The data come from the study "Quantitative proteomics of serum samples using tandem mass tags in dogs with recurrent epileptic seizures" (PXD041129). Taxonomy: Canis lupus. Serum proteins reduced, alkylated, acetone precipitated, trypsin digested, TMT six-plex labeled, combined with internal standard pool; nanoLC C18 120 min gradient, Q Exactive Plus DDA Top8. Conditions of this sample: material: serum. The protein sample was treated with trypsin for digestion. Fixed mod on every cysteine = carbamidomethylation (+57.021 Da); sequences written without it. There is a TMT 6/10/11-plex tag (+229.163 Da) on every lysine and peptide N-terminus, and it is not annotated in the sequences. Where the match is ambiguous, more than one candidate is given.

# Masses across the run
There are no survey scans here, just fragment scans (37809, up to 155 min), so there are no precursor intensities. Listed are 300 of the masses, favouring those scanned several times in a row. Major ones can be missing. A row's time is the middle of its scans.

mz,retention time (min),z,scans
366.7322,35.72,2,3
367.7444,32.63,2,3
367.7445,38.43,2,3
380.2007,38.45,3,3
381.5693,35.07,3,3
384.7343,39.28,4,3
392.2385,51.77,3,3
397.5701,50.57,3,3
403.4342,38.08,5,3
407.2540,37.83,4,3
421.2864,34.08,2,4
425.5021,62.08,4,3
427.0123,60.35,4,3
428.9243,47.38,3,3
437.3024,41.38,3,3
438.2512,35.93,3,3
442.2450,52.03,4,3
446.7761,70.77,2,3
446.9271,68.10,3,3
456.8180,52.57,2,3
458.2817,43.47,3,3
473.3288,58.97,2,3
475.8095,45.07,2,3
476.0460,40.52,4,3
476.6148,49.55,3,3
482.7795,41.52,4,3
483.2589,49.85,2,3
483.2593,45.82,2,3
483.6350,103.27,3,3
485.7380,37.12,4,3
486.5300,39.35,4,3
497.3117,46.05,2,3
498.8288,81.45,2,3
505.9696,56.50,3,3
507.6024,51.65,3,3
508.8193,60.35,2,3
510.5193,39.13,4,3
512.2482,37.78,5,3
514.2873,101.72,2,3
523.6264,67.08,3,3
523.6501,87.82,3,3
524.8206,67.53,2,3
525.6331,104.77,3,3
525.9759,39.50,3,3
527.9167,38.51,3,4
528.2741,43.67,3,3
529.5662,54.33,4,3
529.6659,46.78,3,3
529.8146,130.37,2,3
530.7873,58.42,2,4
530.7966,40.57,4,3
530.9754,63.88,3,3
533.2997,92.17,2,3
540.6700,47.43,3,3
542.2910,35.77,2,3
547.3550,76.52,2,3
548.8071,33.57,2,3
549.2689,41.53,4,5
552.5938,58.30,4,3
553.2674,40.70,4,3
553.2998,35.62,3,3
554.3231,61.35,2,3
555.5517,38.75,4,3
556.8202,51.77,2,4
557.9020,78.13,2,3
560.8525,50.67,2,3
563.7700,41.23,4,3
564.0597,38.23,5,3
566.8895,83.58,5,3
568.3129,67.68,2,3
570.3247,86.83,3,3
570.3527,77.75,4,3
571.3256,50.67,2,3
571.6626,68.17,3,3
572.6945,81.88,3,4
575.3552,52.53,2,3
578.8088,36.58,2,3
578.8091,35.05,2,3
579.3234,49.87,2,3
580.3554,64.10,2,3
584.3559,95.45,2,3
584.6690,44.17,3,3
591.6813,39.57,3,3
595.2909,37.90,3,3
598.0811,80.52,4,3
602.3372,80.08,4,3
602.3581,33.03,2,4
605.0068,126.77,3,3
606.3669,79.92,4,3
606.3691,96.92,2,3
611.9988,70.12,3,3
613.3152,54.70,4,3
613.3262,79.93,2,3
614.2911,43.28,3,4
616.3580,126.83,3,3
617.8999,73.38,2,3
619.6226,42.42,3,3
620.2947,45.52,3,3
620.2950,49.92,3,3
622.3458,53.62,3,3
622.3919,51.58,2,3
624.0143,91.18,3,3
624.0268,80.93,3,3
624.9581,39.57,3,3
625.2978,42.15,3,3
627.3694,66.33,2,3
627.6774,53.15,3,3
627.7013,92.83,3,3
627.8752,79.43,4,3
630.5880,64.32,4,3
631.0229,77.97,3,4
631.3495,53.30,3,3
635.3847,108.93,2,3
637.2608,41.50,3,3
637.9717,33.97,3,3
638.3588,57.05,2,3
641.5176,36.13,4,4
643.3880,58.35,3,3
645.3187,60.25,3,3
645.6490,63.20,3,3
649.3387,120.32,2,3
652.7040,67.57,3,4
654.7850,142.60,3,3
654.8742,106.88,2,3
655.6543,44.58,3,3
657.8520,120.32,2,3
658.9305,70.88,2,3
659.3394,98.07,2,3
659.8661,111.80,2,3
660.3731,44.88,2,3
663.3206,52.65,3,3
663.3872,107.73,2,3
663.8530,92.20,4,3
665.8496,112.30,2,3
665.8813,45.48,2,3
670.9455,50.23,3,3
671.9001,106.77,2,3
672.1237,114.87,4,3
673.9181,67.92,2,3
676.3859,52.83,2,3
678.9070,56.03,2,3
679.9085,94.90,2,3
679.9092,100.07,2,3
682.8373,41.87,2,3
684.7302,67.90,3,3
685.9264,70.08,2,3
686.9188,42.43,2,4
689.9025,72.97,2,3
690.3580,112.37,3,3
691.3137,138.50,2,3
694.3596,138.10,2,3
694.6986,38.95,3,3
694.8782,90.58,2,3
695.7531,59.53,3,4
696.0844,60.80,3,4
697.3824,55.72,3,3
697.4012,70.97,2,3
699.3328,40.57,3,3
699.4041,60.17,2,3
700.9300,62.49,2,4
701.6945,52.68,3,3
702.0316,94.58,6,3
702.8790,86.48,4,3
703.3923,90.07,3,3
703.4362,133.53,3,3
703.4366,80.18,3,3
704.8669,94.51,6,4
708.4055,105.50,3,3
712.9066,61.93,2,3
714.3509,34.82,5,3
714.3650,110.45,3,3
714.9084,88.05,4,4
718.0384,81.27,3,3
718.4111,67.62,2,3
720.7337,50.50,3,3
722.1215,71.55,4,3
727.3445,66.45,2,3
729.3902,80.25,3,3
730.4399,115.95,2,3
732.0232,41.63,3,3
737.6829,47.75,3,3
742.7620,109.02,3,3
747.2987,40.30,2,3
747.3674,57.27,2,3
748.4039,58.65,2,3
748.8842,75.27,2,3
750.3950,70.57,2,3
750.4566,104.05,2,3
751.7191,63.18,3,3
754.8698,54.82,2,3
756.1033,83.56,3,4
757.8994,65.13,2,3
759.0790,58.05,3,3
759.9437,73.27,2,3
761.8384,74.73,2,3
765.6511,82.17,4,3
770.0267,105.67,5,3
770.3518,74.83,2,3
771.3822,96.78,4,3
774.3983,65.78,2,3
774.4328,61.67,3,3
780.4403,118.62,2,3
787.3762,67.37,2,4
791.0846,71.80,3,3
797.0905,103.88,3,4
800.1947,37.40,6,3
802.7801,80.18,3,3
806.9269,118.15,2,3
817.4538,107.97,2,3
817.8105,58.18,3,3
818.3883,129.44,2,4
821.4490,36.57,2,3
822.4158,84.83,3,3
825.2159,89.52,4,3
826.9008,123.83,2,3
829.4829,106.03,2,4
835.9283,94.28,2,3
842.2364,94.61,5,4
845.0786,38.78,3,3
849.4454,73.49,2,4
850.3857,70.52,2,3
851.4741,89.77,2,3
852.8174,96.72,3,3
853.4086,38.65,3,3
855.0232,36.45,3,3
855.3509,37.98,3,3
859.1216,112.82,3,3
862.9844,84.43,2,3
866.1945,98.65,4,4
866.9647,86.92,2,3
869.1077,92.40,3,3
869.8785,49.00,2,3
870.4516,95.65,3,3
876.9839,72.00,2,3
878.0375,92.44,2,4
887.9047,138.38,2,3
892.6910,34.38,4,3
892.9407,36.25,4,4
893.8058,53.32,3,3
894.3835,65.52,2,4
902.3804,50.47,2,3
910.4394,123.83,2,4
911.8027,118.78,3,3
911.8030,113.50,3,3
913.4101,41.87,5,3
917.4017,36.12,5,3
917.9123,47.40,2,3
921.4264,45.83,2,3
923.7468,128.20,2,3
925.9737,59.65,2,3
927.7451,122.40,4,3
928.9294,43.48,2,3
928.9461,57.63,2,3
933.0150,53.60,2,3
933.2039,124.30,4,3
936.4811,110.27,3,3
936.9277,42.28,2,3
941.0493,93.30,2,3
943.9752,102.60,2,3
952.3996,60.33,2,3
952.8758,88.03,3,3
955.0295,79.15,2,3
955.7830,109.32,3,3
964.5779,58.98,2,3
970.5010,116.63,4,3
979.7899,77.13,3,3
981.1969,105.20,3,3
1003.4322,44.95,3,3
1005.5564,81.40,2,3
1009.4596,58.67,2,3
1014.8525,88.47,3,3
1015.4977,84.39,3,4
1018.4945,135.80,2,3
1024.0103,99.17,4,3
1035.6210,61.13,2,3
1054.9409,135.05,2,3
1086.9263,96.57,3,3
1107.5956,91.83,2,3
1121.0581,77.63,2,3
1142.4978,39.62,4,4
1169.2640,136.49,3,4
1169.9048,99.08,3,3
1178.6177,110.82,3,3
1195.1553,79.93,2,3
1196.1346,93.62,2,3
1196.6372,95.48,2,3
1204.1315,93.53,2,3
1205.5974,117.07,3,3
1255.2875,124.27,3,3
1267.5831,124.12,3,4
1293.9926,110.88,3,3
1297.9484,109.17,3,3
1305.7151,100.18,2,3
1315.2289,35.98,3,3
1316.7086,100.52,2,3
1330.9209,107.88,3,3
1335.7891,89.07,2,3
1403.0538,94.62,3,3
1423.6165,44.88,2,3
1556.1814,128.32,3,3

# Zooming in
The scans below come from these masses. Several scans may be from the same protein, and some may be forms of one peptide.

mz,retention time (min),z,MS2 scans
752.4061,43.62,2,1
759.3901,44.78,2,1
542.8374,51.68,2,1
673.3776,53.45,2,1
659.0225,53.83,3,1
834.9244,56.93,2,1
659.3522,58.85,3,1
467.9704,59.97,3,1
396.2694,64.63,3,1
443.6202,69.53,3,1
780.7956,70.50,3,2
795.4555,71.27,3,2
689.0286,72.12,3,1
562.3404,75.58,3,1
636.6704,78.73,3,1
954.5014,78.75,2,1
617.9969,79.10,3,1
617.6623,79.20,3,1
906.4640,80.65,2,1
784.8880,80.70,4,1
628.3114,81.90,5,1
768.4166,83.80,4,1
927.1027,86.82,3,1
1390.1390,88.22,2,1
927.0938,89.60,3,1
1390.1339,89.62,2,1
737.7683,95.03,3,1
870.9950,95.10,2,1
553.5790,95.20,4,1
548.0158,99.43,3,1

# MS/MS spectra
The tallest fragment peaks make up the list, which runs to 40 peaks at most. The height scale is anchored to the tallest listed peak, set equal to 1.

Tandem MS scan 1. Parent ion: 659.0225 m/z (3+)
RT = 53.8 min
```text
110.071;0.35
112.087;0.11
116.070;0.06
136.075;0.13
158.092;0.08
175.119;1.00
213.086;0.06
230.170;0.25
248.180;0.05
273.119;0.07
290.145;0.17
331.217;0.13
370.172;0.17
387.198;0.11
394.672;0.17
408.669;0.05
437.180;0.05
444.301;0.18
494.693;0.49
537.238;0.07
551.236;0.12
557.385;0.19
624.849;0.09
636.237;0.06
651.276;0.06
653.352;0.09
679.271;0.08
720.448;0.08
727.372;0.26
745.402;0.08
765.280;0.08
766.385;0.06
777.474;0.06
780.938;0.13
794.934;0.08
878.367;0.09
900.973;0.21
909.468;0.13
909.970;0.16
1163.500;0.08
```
Peak identities:
ion	m/z
y_1	175.119
y_7	727.372
cleaved tag	230.170
b_15++	900.973
b_3	557.385
b_2	444.301
y_2	290.145
y_3-NH3	370.172
Y immonium	136.075
b_1	331.217
R-NH3 immonium	112.087
y_3	387.198
p-NH3+++	653.352
b_9++	624.849
b_13++	794.934
b_4	720.448
b_12++	745.402
y_1-NH3	158.092
y_2-NH3	273.119
internal PD	213.086
b_5	777.474
y_14++	766.385
Rank 1: TLIYGNSNRPSGVPDR (confidence 99%)

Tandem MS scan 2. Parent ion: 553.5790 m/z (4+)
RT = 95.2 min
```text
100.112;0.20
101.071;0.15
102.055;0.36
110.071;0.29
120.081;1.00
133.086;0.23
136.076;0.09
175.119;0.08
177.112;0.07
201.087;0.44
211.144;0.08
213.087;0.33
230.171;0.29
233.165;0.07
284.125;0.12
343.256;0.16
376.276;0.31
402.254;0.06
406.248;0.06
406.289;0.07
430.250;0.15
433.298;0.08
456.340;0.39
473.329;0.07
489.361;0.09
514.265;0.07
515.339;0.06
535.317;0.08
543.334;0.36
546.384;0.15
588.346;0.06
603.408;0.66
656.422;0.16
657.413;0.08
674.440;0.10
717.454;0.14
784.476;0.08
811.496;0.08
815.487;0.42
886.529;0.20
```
Peak identities:
ion	m/z
F immonium	120.081
E immonium	102.055
b_3	543.334
y_1	376.276
cleaved tag	230.171
H immonium	110.071
b_4	656.422
b_2	430.250
y_3	546.384
Q immonium	101.071
y_4	674.440
y_2	489.361
b_5	784.476
y_4-NH3	657.413
y_5	811.496
a_2	402.254
a_3	515.339
Rank 1: EALIQFLEQVHQGIK (confidence 99%)

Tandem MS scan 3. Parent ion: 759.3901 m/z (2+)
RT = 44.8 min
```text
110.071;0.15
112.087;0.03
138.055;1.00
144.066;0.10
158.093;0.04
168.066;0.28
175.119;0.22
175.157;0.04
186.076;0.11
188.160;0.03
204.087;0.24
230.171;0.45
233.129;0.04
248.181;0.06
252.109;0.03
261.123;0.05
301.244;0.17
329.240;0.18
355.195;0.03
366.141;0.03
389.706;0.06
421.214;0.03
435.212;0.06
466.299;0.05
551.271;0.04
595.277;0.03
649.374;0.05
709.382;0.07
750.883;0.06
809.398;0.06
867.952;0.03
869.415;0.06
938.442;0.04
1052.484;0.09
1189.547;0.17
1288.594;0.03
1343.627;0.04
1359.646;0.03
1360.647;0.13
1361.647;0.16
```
Peak identities:
ion	m/z
cleaved tag	230.171
y_1	175.119
b_1	329.240
a_1	301.244
y_9	1189.547
H immonium	110.071
y_8	1052.484
b_4	709.382
y_6	809.398
b_5	869.415
b_5++	435.212
p-NH3++	750.883
y_5	649.374
b_2	466.299
y_7	938.442
y_1-NH3	158.093
y_9++	595.277
R-NH3 immonium	112.087
Rank 1: VHNECPYITR (confidence 99%)

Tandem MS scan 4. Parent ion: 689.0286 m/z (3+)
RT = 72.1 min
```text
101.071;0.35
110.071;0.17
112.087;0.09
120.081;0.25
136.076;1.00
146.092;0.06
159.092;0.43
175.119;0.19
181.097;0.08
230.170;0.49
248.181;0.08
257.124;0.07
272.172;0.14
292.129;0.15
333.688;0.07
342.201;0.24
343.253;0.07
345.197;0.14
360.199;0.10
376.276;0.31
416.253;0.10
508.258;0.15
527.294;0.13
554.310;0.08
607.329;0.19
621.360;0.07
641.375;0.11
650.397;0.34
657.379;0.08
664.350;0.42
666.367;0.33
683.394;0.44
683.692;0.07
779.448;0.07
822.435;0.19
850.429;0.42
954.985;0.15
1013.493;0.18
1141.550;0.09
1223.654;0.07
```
Peak identities:
ion	m/z
Y immonium	136.076
cleaved tag	230.170
y_6	683.394
W immonium	159.092
b_4	664.350
b_5	850.429
Q immonium	101.071
y_6-NH3	666.367
y_6++	342.201
b_3	607.329
y_1	175.119
a_5	822.435
b_6	1013.493
internal YQ	292.129
b_2	508.258
y_2	272.172
b_1	345.197
b_7	1141.550
R-NH3 immonium	112.087
internal QQ	257.124
y_6-NH3++	333.688
y_7-NH3	779.448
Rank 1: DYVGWYQQLPGTRPR (confidence 90%)

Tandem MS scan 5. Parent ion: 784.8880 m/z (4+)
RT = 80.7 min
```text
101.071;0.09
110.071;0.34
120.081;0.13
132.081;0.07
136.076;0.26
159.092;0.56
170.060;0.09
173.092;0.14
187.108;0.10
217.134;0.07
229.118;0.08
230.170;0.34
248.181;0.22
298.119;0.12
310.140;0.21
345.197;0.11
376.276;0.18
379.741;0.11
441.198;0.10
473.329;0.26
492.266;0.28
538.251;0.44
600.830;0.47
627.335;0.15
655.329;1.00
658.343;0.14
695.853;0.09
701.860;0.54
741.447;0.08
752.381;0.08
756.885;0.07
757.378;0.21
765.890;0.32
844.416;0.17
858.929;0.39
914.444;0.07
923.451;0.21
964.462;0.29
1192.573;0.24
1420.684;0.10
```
Peak identities:
ion	m/z
b_3	655.329
W immonium	159.092
y_10++	701.860
y_8++	600.830
internal PPDID	538.251
y_12++	858.929
cleaved tag	230.170
y_11++	765.890
b_6	964.462
b_2	492.266
Y immonium	136.076
b_8	1192.573
y_13++	923.451
internal PPD	310.140
y_11-NH3++	757.378
y_1	376.276
a_3	627.335
y_9++	658.343
F immonium	120.081
y_4++	379.741
b_1	345.197
internal PDID	441.198
b_10	1420.684
Q immonium	101.071
b_4	752.381
y_4-NH3	741.447
internal DI	229.118
y_11-H2O++	756.885
y_13-H2O++	914.444
Rank 1: DFYPPDIDVEWQSN[Deamidated]GQQEPERK (confidence 98%)

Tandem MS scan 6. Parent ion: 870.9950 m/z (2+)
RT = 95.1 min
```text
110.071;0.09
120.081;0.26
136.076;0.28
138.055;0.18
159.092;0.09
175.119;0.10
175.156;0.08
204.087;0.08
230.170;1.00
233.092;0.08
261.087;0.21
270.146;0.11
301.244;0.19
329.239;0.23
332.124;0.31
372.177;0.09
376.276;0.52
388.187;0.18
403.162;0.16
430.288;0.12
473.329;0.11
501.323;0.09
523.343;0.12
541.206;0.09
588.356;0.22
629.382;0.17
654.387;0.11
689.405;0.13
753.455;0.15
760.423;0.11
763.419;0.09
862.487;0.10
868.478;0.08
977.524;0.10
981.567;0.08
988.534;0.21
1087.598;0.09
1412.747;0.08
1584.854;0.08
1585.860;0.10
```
Peak identities:
ion	m/z
cleaved tag	230.170
y_1	376.276
F immonium	120.081
b_1	329.239
b_7	988.534
a_1	301.244
b_4	629.382
y_4	753.455
y_2	523.343
b_2	430.288
y_3	654.387
b_5	760.423
a_3	473.329
p-NH3++	862.487
b_3	501.323
b_8	1087.598
y_6	981.567
y_10	1412.747
y_5	868.478
Rank 1: VTAQMLDVMFK (confidence 99%)

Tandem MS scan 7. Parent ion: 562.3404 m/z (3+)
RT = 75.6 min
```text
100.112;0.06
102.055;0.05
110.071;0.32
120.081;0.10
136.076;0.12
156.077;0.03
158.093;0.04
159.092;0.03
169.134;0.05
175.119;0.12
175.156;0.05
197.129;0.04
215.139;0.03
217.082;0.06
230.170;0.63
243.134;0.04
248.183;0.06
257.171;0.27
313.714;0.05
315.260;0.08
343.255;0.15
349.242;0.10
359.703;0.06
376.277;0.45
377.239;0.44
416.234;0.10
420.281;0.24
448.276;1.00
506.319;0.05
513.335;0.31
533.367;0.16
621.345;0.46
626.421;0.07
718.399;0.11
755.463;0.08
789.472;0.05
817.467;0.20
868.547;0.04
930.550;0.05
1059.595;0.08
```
Peak identities:
ion	m/z
cleaved tag	230.170
b_3	621.345
y_1	376.277
H immonium	110.071
y_2	513.335
y_2++	257.171
b_5	817.467
b_1	343.255
Y immonium	136.076
b_4	718.399
b_7	1059.595
a_1	315.260
y_4	755.463
y_3	626.421
E immonium	102.055
b_2	506.319
a_5	789.472
b_6	930.550
internal PV-CO	169.134
y_3++	313.714
internal LE	243.134
y_5	868.547
internal PV	197.129
internal LE-CO	215.139
Rank 1: LYDPVLEIHK (confidence 99%)

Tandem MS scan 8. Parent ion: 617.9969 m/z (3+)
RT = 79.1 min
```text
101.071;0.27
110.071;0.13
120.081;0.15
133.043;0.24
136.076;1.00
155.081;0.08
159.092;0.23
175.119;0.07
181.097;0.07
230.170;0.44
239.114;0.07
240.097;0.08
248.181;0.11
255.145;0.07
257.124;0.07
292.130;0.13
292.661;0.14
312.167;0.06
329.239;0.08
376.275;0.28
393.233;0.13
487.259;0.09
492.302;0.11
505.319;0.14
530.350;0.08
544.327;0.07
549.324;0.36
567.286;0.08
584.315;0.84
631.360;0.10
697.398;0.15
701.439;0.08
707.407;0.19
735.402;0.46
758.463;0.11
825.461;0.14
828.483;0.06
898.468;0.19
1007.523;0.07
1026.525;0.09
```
Peak identities:
ion	m/z
Y immonium	136.076
y_6	584.315
b_4	735.402
cleaved tag	230.170
b_3	549.324
Q immonium	101.071
W immonium	159.092
b_5	898.468
a_4	707.407
y_7	697.398
y_6++	292.661
y_8	825.461
internal YQ	292.130
b_1	393.233
b_2	492.302
b_6	1026.525
y_5	487.259
y_6-NH3	567.286
internal PG	155.081
internal QQ	257.124
y_1	175.119
y_2-NH3	255.145
y_3-NH3	312.167
Rank 1: YVGWYQQLPGTGPR with an M+1 precursor (confidence 99%)

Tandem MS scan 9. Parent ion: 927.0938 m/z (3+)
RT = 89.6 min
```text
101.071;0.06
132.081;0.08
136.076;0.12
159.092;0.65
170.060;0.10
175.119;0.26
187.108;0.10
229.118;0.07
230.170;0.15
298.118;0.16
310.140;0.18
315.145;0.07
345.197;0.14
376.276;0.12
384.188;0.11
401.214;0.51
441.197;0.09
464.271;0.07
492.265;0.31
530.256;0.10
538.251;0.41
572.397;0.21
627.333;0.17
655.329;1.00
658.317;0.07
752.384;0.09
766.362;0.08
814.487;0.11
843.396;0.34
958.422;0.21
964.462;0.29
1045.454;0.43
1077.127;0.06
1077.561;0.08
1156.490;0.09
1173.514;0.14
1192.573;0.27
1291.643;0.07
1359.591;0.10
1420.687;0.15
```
Relative to scan 5, this peptide measures about 357.26 Da lighter. The peaks in common include that scan's b_1, b_2, b_3, b_4, b_6, b_8 and b_10.
Peak identities:
ion	m/z
b_3	655.329
W immonium	159.092
y_3	401.214
y_9	1045.454
internal PPDID	538.251
y_7	843.396
b_2	492.265
b_6	964.462
b_8	1192.573
y_1	175.119
y_8	958.422
internal PPD	310.140
a_3	627.333
cleaved tag	230.170
b_10	1420.687
y_10	1173.514
b_1	345.197
Y immonium	136.076
y_3-NH3	384.188
y_11	1359.591
y_4	530.256
internal PDID	441.197
y_10-NH3	1156.490
b_4	752.384
a_2	464.271
internal DI	229.118
b_9	1291.643
y_5	658.317
internal WQ	315.145
Q immonium	101.071
Rank 1: DFYPPDIDVEWQSN[Deamidated]GQQEPER (confidence 99%)

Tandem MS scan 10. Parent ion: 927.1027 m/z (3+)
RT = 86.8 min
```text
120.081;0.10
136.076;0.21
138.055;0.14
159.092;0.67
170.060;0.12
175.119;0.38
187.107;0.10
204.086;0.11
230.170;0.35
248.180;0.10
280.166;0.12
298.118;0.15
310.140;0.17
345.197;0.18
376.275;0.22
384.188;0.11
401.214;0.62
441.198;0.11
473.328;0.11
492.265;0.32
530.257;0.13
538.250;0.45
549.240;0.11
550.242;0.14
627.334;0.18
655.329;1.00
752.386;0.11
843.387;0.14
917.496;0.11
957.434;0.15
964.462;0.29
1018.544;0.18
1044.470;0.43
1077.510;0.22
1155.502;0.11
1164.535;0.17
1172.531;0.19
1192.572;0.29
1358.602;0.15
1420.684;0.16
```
Peak identities:
ion	m/z
b_3	655.329
W immonium	159.092
y_3	401.214
internal PPDID	538.250
y_9	1044.470
y_1	175.119
cleaved tag	230.170
b_2	492.265
b_8	1192.572
b_6	964.462
Y immonium	136.076
y_10	1172.531
b_1	345.197
a_3	627.334
internal PPD	310.140
b_10	1420.684
y_11	1358.602
y_8	957.434
y_4	530.257
y_10-NH3	1155.502
y_3-NH3	384.188
internal PDID	441.198
b_4	752.386
F immonium	120.081
Rank 1: DFYPPDIDVEWQSNGQQEPER with an M+1 precursor (confidence 99%)

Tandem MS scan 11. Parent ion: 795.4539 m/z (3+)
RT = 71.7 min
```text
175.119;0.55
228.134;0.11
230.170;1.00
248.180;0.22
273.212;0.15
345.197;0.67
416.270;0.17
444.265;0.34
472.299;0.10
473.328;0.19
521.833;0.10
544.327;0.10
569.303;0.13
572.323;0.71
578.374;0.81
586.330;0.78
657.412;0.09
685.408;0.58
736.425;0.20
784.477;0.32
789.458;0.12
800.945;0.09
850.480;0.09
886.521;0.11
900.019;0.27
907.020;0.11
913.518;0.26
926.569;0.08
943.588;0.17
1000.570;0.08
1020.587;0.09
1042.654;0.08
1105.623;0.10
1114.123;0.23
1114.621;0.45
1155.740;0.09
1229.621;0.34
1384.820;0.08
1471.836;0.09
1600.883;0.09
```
Peak identities:
ion	m/z
cleaved tag	230.170
y_9++	578.374
b_4	685.408
y_1	175.119
b_10	1229.621
b_5	784.477
b_13++	900.019
b_6	913.518
y_13++	736.425
y_7	943.588
p-H2O+++	789.458
internal VQ	228.134
b_18++	1105.623
y_7++	472.299
y_8++	521.833
y_14	1600.883
y_9	1155.740
a_4	657.412
y_14++	800.945
y_13	1471.836
y_15++	850.480
y_7-NH3	926.569
y_8	1042.654
y_12	1384.820
Rank 1: EVQVVESGGDLVKPGGSLR (confidence 75%)

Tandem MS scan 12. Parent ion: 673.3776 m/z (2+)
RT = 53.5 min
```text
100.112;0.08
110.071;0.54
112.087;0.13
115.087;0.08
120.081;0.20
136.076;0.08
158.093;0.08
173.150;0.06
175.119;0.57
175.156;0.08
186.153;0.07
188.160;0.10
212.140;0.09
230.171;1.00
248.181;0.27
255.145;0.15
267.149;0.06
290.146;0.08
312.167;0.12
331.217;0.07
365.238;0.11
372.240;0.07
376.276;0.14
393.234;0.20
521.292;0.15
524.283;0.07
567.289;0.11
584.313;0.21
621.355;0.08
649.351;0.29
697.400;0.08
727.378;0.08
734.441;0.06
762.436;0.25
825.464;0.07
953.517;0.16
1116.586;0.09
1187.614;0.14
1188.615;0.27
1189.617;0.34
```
Peak identities:
ion	m/z
cleaved tag	230.171
y_1	175.119
b_3	649.351
b_4	762.436
y_6	584.313
b_1	393.234
y_9	953.517
b_2	521.292
y_2-NH3	255.145
R-NH3 immonium	112.087
y_3-NH3	312.167
a_1	365.238
y_6-NH3	567.289
a_3	621.355
y_1-NH3	158.093
Y immonium	136.076
y_7	697.400
y_8	825.464
a_4	734.441
Rank 1: YQQLPGTGPR (confidence 99%)

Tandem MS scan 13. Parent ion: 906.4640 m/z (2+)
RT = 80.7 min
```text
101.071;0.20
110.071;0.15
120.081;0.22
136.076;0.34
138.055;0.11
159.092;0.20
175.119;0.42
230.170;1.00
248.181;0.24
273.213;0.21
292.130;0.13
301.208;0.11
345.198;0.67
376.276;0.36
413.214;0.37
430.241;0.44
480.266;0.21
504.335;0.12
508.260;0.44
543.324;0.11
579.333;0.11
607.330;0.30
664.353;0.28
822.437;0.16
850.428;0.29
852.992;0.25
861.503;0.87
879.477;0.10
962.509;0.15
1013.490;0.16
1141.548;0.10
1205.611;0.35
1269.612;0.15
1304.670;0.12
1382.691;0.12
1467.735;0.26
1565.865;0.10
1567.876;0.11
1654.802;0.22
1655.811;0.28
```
Compared with scan 4, the neutral mass is about 253.15 Da lighter. Shared peaks include scan 4's b_1, b_2, b_3, b_4, b_5, b_6, b_7 and y_1. Shifted by that mass: scan 4's y_6 to 430.241 (y_4 here).
Peak identities:
ion	m/z
cleaved tag	230.170
b_1	345.198
y_4	430.241
b_2	508.260
y_1	175.119
y_4-NH3	413.214
y_10	1205.611
Y immonium	136.076
b_3	607.330
b_5	850.428
b_4	664.353
y_12	1467.735
a_2	480.266
W immonium	159.092
Q immonium	101.071
a_5	822.437
b_6	1013.490
b_8	1269.612
y_8	962.509
internal YQ	292.130
y_11	1304.670
b_9	1382.691
a_3	579.333
y_5	543.324
b_7	1141.548
Rank 1: DYVGWYQQLPGTR (confidence 99%)

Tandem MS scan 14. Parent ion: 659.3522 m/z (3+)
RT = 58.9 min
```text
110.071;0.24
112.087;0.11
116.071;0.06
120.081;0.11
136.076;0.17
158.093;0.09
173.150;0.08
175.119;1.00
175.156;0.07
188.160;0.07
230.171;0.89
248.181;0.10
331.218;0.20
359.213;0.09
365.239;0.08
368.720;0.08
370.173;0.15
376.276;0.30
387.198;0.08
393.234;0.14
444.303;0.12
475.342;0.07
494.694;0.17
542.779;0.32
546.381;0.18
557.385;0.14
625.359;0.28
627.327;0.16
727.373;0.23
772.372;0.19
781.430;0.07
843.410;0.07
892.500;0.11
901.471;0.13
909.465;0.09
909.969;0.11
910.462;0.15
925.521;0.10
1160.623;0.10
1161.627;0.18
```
Compared with scan 1, the neutral mass is about 0.99 Da heavier. Recurring here: scan 1's b_1, b_2, b_3, y_1, y_3 and y_7. Shifted by that mass, divided by the ion's charge: scan 1's b_15++ to 901.471.
Peak identities:
ion	m/z
y_1	175.119
cleaved tag	230.171
y_10++	542.779
y_7	727.373
b_1	331.218
Y immonium	136.076
y_3-NH3	370.173
b_3	557.385
b_15++	901.471
b_2	444.303
b_6	892.500
R-NH3 immonium	112.087
y_1-NH3	158.093
y_3	387.198
Rank 1: TLIYGN[Deamidated]SNRPSGVPDR (confidence 55%); alternatively TIIYGN[Deamidated]SNRPSGVPDR (confidence 35%)
I/L variants: identical fragment masses.

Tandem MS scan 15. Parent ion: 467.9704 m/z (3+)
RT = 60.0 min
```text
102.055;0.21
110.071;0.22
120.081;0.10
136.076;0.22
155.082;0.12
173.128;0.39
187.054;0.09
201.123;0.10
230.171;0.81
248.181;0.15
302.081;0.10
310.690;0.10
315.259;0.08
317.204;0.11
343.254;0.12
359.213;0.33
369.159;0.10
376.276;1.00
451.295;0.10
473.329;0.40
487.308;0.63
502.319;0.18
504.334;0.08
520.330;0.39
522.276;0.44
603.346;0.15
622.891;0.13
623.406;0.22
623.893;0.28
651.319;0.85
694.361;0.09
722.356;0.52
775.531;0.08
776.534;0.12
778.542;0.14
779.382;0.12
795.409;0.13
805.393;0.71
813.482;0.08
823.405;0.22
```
Peak identities:
ion	m/z
y_1	376.276
cleaved tag	230.171
y_2	473.329
b_4++	359.213
b_3-NH3	603.346
b_1	317.204
F immonium	120.081
b_3++	310.690
b_5-NH3	813.482
Rank 1: SFRPLVPK (confidence 99%)

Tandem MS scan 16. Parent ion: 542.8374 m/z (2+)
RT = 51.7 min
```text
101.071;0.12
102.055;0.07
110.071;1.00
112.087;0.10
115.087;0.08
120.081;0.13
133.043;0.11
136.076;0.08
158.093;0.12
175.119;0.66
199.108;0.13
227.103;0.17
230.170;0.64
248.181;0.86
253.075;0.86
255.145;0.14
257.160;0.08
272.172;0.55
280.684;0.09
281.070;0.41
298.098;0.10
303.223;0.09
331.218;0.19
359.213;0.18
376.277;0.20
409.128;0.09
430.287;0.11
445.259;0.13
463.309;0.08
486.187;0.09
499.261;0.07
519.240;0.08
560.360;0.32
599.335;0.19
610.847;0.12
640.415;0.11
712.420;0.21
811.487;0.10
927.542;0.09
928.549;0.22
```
Peak identities:
ion	m/z
y_1	175.119
cleaved tag	230.170
b_5	712.420
b_1	331.218
b_4	599.335
b_2	445.259
y_1-NH3	158.093
y_6	640.415
R-NH3 immonium	112.087
b_6	811.487
a_1	303.223
y_2-NH3	257.160
Rank 1: TNPGLVVR (confidence 99%)

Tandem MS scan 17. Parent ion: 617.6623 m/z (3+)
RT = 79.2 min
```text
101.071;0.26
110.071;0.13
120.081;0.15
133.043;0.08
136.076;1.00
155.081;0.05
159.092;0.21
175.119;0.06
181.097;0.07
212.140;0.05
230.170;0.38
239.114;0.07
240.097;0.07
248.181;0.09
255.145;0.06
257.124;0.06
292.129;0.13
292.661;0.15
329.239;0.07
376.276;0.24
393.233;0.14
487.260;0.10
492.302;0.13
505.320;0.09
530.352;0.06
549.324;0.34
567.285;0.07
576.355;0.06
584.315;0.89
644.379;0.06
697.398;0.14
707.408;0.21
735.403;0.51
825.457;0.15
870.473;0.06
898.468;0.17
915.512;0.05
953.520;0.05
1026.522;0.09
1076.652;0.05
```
Against scan 12, the neutral mass is about 505.22 Da heavier. Shared peaks include scan 12's b_1, y_1, y_6, y_7, y_8 and y_9. Shifted by that mass: scan 12's b_2 to 1026.522 (b_6 here).
Peak identities:
ion	m/z
Y immonium	136.076
y_6	584.315
b_4	735.403
cleaved tag	230.170
b_3	549.324
Q immonium	101.071
W immonium	159.092
a_4	707.408
b_5	898.468
y_6++	292.661
y_8	825.457
y_7	697.398
b_1	393.233
internal YQ	292.129
b_2	492.302
y_5	487.260
b_6	1026.522
y_6-NH3	567.285
y_2-NH3	255.145
internal QQ	257.124
y_1	175.119
a_5	870.473
y_9	953.520
internal PG	155.081
Rank 1: YVGWYQQLPGTGPR (confidence 99%)

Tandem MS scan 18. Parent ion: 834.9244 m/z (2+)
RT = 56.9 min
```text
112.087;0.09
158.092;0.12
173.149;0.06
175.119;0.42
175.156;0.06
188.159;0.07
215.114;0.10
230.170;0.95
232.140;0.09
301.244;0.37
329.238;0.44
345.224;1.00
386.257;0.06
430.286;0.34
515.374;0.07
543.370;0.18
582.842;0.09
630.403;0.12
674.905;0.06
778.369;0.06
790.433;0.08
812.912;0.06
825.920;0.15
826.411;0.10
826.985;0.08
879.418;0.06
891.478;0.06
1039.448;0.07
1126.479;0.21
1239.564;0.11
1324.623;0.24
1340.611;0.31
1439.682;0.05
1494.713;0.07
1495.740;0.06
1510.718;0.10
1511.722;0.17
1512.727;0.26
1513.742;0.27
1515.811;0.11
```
Peak identities:
ion	m/z
y_3	345.224
cleaved tag	230.170
b_1	329.238
y_1	175.119
a_1	301.244
b_2	430.286
y_13	1340.611
b_11	1324.623
y_11	1126.479
b_3	543.370
p-H2O++	825.920
y_1-NH3	158.092
b_4	630.403
y_12	1239.564
y_2-NH3	215.114
p-NH3++	826.411
y_2	232.140
R-NH3 immonium	112.087
b_5	790.433
a_3	515.374
y_10	1039.448
y_9	879.418
b_6	891.478
y_8	778.369
Rank 1: VTISCTGSSSN[Deamidated]IGR (confidence 99%)

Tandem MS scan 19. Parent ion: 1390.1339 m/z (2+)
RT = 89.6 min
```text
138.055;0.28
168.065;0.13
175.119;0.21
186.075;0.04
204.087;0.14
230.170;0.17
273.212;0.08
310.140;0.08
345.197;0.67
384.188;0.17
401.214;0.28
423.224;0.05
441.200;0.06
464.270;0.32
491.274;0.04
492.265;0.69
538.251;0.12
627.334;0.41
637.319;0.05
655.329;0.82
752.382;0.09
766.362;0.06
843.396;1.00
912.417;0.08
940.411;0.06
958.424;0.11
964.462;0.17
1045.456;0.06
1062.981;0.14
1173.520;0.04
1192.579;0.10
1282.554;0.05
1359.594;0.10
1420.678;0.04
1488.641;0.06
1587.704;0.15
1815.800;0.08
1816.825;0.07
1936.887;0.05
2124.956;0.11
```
The same neutral mass as scan 9, at another charge and at about the same time. The peaks in common include that scan's b_10, y_1, y_3, y_7, y_8, y_9, y_10 and y_11.
Peak identities:
ion	m/z
y_7	843.396
b_3	655.329
b_2	492.265
b_1	345.197
a_3	627.334
a_2	464.270
y_3	401.214
y_1	175.119
y_3-NH3	384.188
b_6	964.462
cleaved tag	230.170
y_13	1587.704
y_18++	1062.981
internal PPDID	538.251
y_18	2124.956
y_8	958.424
y_11	1359.594
b_8	1192.579
b_4	752.382
internal PPD	310.140
y_15	1815.800
y_9	1045.456
internal PDID	441.200
y_12	1488.641
y_8-H2O	940.411
b_3-H2O	637.319
internal PPDI	423.224
b_14	1936.887
b_10	1420.678
y_10	1173.520
Rank 1: DFYPPDIDVEWQSN[Deamidated]GQQEPER (confidence 99%)

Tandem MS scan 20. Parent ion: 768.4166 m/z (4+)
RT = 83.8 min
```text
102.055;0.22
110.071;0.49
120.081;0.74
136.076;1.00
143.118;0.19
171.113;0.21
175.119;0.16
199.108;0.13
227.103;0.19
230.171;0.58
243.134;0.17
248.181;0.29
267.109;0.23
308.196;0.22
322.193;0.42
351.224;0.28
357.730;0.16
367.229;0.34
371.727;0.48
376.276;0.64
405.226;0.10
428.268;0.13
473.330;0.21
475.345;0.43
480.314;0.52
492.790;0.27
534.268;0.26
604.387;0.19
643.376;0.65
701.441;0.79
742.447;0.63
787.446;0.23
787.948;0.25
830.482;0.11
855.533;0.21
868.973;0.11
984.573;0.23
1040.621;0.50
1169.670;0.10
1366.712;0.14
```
Peak identities:
ion	m/z
Y immonium	136.076
y_4	701.441
F immonium	120.081
b_3	643.376
y_1	376.276
b_4	742.447
cleaved tag	230.171
b_2	480.314
y_7	1040.621
H immonium	110.071
b_4++	371.727
y_2	475.345
b_3++	322.193
b_1	367.229
y_4++	351.224
b_6++	492.790
internal PGIHE	534.268
y_12++ isotope	787.948
b_6	984.573
y_12++	787.446
internal HE	267.109
E immonium	102.055
internal GI	171.113
b_5	855.533
internal EP	227.103
internal GI-CO	143.118
y_3	604.387
internal LE	243.134
b_5++	428.268
internal EP-CO	199.108
y_5	830.482
y_13++	868.973
internal PGIH	405.226
y_8	1169.670
Rank 1: HLYVLEFSDYPGIHEPLEPEVK with an M+1 precursor (confidence 99%)

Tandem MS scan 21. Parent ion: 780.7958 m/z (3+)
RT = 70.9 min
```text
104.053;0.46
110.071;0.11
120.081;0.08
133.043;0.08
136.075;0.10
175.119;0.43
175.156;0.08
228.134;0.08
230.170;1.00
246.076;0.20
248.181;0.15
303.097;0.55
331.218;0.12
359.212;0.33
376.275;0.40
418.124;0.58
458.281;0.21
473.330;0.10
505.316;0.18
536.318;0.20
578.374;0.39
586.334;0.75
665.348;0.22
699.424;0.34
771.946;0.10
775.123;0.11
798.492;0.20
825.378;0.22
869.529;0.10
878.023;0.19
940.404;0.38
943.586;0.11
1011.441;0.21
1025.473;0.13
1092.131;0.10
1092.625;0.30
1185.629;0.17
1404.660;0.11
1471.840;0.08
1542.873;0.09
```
Peak identities:
ion	m/z
cleaved tag	230.170
b_3	586.334
y_1	175.119
y_9++	578.374
b_4	699.424
b_1	359.212
b_2	458.281
b_5	798.492
b_13++	878.023
b_10	1185.629
a_1	331.218
y_7	943.586
p-NH3+++	775.123
y_14++	771.946
b_6	869.529
y_14	1542.873
y_13	1471.840
Rank 1: EVQLVASGGDLVKPGGSLR (confidence 75%)

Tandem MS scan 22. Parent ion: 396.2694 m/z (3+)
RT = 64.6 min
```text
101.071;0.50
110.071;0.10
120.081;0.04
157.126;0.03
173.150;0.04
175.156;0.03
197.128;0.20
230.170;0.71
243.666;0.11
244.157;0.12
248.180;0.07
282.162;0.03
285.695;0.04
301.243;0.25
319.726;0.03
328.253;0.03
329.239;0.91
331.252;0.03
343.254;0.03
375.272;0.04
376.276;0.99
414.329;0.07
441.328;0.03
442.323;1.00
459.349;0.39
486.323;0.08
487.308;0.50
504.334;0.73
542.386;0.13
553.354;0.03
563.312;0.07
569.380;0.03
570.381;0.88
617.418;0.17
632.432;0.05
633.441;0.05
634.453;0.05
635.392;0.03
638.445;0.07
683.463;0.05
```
Peak identities:
ion	m/z
y_1	376.276
b_4	570.381
y_2	504.334
cleaved tag	230.170
y_2-NH3	487.308
Q immonium	101.071
y_3	617.418
a_4	542.386
y_2-NH3++	244.157
y_2-H2O	486.323
b_5	683.463
Rank 1: GLVALQK (confidence 90%)

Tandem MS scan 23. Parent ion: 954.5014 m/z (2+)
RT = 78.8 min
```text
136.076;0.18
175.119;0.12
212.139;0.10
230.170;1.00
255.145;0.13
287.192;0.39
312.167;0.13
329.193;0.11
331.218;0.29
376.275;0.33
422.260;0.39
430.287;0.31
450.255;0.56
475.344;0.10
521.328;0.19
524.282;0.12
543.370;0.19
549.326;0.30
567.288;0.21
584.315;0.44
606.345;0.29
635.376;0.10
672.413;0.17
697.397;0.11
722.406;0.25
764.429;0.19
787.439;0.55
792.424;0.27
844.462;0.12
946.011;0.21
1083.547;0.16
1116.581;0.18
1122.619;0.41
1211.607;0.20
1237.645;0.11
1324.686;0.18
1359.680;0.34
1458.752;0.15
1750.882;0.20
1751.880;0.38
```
Relative to scan 17, this peptide measures about 57.02 Da heavier. Recurring here: that scan's y_1, y_6 and y_7. Moved by the same mass: scan 17's b_1 to 450.255 (b_2 here), b_2 to 549.326 (b_3 here), b_3 to 606.345 (b_4 here), b_4 to 792.424 (b_5 here), b_6 to 1083.547 (b_7 here).
Peak identities:
ion	m/z
cleaved tag	230.170
b_2	450.255
y_6	584.315
b_1	287.192
a_2	422.260
y_12	1359.680
b_3	549.326
b_4	606.345
b_5	792.424
y_6-NH3	567.288
b_8	1211.607
a_5	764.429
a_3	521.328
b_9	1324.686
y_10	1116.581
Y immonium	136.076
b_7	1083.547
y_13	1458.752
y_3-NH3	312.167
y_2-NH3	255.145
y_1	175.119
y_3	329.193
y_7	697.397
Rank 1: GYVGWYQQLPGTGPR (confidence 99%)

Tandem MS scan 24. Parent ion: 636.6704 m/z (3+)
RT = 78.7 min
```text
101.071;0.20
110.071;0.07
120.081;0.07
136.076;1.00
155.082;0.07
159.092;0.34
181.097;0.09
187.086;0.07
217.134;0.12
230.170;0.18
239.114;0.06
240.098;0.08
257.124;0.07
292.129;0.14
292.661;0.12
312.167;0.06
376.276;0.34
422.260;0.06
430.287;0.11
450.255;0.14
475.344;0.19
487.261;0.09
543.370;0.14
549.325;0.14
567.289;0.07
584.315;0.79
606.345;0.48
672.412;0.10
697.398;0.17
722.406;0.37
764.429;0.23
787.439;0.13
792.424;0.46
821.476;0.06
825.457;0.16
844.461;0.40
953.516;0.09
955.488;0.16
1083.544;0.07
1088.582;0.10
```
Same neutral mass as scan 23, at another charge and at about the same time. Recurring here: that scan's b_2, b_3, b_4, b_5, b_7, y_6 and y_7.
Peak identities:
ion	m/z
Y immonium	136.076
y_6	584.315
b_4	606.345
b_5	792.424
W immonium	159.092
a_5	764.429
Q immonium	101.071
cleaved tag	230.170
y_7	697.398
y_8	825.457
b_6	955.488
internal YQ	292.129
b_2	450.255
b_3	549.325
y_6++	292.661
y_9	953.516
y_5	487.261
b_7	1083.544
internal QQ	257.124
y_6-NH3	567.289
internal PG	155.082
y_3-NH3	312.167
a_2	422.260
Rank 1: GYVGWYQQLPGTGPR (confidence 99%)

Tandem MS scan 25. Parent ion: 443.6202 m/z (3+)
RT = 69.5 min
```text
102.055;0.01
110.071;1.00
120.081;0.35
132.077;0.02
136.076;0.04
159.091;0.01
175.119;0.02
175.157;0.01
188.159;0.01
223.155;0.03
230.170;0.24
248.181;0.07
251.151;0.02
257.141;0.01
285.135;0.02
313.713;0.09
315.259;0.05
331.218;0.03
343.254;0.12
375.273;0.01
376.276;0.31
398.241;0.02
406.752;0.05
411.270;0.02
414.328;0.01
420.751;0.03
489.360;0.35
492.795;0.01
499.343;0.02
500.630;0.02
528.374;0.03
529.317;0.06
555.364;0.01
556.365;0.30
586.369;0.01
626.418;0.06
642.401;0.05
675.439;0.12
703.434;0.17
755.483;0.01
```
Peak identities:
ion	m/z
H immonium	110.071
y_2	489.360
F immonium	120.081
y_1	376.276
b_3	556.365
cleaved tag	230.170
b_4	703.434
a_4	675.439
b_1	343.254
y_3++	313.713
y_3	626.418
a_1	315.259
internal HL-CO	223.155
b_5++	420.751
a_3	528.374
internal HL	251.151
internal FH	285.135
a_2	414.328
internal FH-CO	257.141
Rank 1: LVNFHLK (confidence 98%)

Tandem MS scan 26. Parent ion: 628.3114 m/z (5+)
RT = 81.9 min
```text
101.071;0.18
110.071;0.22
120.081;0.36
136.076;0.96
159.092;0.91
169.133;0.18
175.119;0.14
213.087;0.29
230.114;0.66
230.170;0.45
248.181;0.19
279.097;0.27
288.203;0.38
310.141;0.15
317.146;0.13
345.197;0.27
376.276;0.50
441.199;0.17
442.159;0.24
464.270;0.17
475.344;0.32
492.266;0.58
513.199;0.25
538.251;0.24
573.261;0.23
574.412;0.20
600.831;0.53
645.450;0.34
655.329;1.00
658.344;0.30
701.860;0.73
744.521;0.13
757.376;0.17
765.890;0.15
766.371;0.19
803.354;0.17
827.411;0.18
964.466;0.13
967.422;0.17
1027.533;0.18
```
Peak identities:
ion	m/z
b_3	655.329
Y immonium	136.076
W immonium	159.092
y_10++	701.860
b_2	492.266
y_8++	600.831
y_1	376.276
cleaved tag	230.170
F immonium	120.081
y_9++	658.344
internal PD	213.087
b_1	345.197
internal PPDID	538.251
Q immonium	101.071
y_11-NH3++	757.376
a_2	464.270
internal PDID	441.199
y_11++	765.890
internal PPD	310.141
b_6	964.466
Rank 1: DFYPPDIDVEWQSN[Deamidated]GQQEPERK with an M+1 precursor (confidence 75%)

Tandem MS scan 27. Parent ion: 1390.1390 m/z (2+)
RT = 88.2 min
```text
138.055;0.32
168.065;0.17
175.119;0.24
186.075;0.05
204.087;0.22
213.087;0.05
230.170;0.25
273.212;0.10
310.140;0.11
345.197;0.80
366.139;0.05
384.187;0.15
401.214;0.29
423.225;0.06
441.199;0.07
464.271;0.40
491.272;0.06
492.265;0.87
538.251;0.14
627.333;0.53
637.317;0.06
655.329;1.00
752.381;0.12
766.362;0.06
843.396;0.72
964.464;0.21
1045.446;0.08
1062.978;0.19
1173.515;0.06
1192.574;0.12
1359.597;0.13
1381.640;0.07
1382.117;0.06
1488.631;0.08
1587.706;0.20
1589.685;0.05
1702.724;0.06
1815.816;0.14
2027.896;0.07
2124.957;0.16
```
Same neutral mass as scan 9, at another charge. Recurring here: scan 9's b_6, b_8, y_1, y_3, y_7, y_9, y_10 and y_11.
Peak identities:
ion	m/z
b_3	655.329
b_2	492.265
b_1	345.197
y_7	843.396
a_3	627.333
a_2	464.271
y_3	401.214
cleaved tag	230.170
y_1	175.119
b_6	964.464
y_13	1587.706
y_18++	1062.978
y_18	2124.957
y_3-NH3	384.187
internal PPDID	538.251
y_15	1815.816
y_11	1359.597
b_8	1192.574
b_4	752.381
internal PPD	310.140
y_9	1045.446
y_12	1488.631
y_17	2027.896
internal PDID	441.199
b_3-H2O	637.317
y_14	1702.724
y_10	1173.515
internal PPDI	423.225
internal PD	213.087
Rank 1: DFYPPDIDVEWQSN[Deamidated]GQQEPER (confidence 99%)

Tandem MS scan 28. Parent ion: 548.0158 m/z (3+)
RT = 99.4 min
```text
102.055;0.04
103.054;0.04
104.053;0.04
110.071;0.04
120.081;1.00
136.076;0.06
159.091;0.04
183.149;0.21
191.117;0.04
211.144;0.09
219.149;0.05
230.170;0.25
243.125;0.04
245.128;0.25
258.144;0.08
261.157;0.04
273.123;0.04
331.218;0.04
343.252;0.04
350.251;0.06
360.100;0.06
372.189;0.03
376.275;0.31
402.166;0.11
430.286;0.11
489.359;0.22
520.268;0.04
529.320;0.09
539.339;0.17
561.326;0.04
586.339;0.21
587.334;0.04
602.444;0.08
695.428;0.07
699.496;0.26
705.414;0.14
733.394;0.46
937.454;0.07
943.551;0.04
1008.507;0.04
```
Peak identities:
ion	m/z
F immonium	120.081
y_1	376.275
y_4	699.496
internal FP	245.128
cleaved tag	230.170
y_2	489.359
internal PL-CO	183.149
b_4	586.339
internal PL	211.144
b_3	529.320
y_3	602.444
y_4++	350.251
b_1	343.252
b_7	943.551
Rank 1: LADGFPLPLLK (confidence 99%)

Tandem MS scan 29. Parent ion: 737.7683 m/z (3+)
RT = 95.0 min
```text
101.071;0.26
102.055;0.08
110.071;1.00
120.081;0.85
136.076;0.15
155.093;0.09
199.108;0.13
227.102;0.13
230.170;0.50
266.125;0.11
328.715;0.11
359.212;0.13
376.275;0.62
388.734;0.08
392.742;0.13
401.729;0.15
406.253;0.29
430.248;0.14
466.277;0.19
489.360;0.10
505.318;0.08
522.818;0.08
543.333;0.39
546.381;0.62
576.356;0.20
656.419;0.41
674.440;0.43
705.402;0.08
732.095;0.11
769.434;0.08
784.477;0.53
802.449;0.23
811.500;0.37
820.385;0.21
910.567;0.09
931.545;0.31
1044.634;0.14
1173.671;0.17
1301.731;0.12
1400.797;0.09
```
The same neutral mass as scan 2, at another charge and at about the same time. The peaks in common include scan 2's b_3, b_4, b_5, y_1, y_2, y_3, y_4 and y_5.
Peak identities:
ion	m/z
H immonium	110.071
F immonium	120.081
y_1	376.275
y_3	546.381
b_5	784.477
cleaved tag	230.170
y_4	674.440
b_4	656.419
b_3	543.333
y_5	811.500
b_6	931.545
y_5++	406.253
Q immonium	101.071
b_8	1173.671
b_7	1044.634
b_2	430.248
b_1	359.212
b_9	1301.731
p-NH3+++	732.095
internal HQ	266.125
y_2	489.360
b_10	1400.797
y_6	910.567
y_10-H2O++	705.402
b_11++	769.434
E immonium	102.055
Rank 1: EALIQFLEQVHQGIK (confidence 99%)

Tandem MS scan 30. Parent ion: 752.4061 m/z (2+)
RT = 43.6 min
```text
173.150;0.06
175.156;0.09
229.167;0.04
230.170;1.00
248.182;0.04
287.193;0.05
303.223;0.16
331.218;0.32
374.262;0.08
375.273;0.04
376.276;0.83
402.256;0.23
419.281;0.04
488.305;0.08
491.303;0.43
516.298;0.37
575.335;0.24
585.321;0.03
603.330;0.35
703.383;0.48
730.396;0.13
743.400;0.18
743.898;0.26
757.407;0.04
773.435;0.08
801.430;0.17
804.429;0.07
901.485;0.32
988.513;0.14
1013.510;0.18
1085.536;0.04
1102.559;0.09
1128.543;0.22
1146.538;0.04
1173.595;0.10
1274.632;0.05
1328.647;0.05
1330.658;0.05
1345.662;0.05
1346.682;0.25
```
Peak identities:
ion	m/z
cleaved tag	230.170
y_1	376.276
y_4	703.383
y_2	491.303
b_3	516.298
b_4	603.330
y_6	901.485
b_1	331.218
p-NH3++	743.898
a_4	575.335
b_2	402.256
b_9	1128.543
b_8	1013.510
p-H2O++	743.400
b_6	801.430
a_1	303.223
y_7	988.513
y_9	1173.595
y_8	1102.559
a_6	773.435
a_3	488.305
a_2	374.262
y_5	804.429
y_8-NH3	1085.536
b_4-H2O	585.321
Rank 1: TANSPTPDDK (confidence 99%)

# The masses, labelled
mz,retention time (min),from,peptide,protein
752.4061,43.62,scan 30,TANSPTPDDK,Carboxypeptidase N catalytic chain (A0A8C0T756)
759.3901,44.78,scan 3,VHNECPYITR,Carboxypeptidase N catalytic chain (A0A8C0T756)
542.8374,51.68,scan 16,TNPGLVVR,LBP
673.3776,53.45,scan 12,YQQLPGTGPR,Ig-like domain-containing protein (A0A8I3P8D5)
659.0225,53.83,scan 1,TLIYGNSNRPSGVPDR,Ig-like domain-containing protein (A0A8I3P8D5)
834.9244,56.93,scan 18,VTISCTGSSSN[Deamidated]IGR,Ig-like domain-containing protein (A0A8I3P8D5)
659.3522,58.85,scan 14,TLIYGN[Deamidated]SNRPSGVPDR (I or L uncertain),Ig-like domain-containing protein (A0A8I3P8D5)
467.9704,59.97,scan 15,SFRPLVPK,LBP
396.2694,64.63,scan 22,GLVALQK,LBP
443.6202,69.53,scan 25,LVNFHLK,Carboxypeptidase N catalytic chain (A0A8C0T756)
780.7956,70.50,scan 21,EVQLVASGGDLVKPGGSLR (uncertain),-
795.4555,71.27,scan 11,EVQVVESGGDLVKPGGSLR (uncertain),-
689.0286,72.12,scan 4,DYVGWYQQLPGTRPR,Ig-like domain-containing protein (A0A8C0NZZ3)
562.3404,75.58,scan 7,LYDPVLEIHK,LBP
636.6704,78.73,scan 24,GYVGWYQQLPGTGPR,Ig-like domain-containing protein (A0A8I3P8D5)
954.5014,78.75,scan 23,GYVGWYQQLPGTGPR,Ig-like domain-containing protein (A0A8I3P8D5)
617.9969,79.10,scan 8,YVGWYQQLPGTGPR with an M+1 precursor,Ig-like domain-containing protein (A0A8I3P8D5)
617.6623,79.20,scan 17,YVGWYQQLPGTGPR,Ig-like domain-containing protein (A0A8I3P8D5)
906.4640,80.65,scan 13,DYVGWYQQLPGTR,Ig-like domain-containing protein (A0A8C0NZZ3)
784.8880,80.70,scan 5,DFYPPDIDVEWQSN[Deamidated]GQQEPERK,Ig-like domain-containing protein (A0A8I3RZS1)
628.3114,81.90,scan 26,DFYPPDIDVEWQSN[Deamidated]GQQEPERK with an M+1 precursor (uncertain),"Ig-like domain-containing protein (A0A8I3RZS1), if the peptide is right"
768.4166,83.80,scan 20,HLYVLEFSDYPGIHEPLEPEVK with an M+1 precursor,Carboxypeptidase N catalytic chain (A0A8C0T756)
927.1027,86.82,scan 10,DFYPPDIDVEWQSNGQQEPER with an M+1 precursor,Ig-like domain-containing protein (A0A8I3RZS1)
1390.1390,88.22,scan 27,DFYPPDIDVEWQSN[Deamidated]GQQEPER,Ig-like domain-containing protein (A0A8I3RZS1)
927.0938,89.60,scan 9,DFYPPDIDVEWQSN[Deamidated]GQQEPER,Ig-like domain-containing protein (A0A8I3RZS1)
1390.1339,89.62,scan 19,DFYPPDIDVEWQSN[Deamidated]GQQEPER,Ig-like domain-containing protein (A0A8I3RZS1)
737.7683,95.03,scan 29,EALIQFLEQVHQGIK,Carboxypeptidase N catalytic chain (A0A8C0T756)
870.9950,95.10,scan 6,VTAQMLDVMFK,LBP
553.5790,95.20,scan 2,EALIQFLEQVHQGIK,Carboxypeptidase N catalytic chain (A0A8C0T756)
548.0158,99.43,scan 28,LADGFPLPLLK,LBP

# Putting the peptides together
- Scans 1, 8, 12, 14, 17, 18, 23 and 24: 5 peptides of Ig-like domain-containing protein (A0A8I3P8D5). These scans cover residues 25-69 of its 125 residues.
- Scans 2, 3, 20, 25, 29 and 30: 5 peptides of Carboxypeptidase N catalytic chain (A0A8C0T756). These scans cover residues 38-47, 59-80, 240-249, 329-343 and 410-416 of its 461 residues.
- Scans 4 and 13: 2 peptides of Ig-like domain-containing protein (A0A8C0NZZ3). These scans cover residues 87-101 of its 173 residues.
- Scans 5, 9, 10, 19 and 27: 2 peptides of Ig-like domain-containing protein (A0A8I3RZS1). These scans cover residues 390-411 of its 468 residues. Scan 26 may belong here too.
- Scans 6, 7, 15, 16, 22 and 28: 6 peptides of Lipopolysaccharide-binding protein (LBP, A0A8C0T6S1). These scans cover residues 26-33, 46-52, 238-248, 320-327, 444-454 and 458-467 of its 481 residues.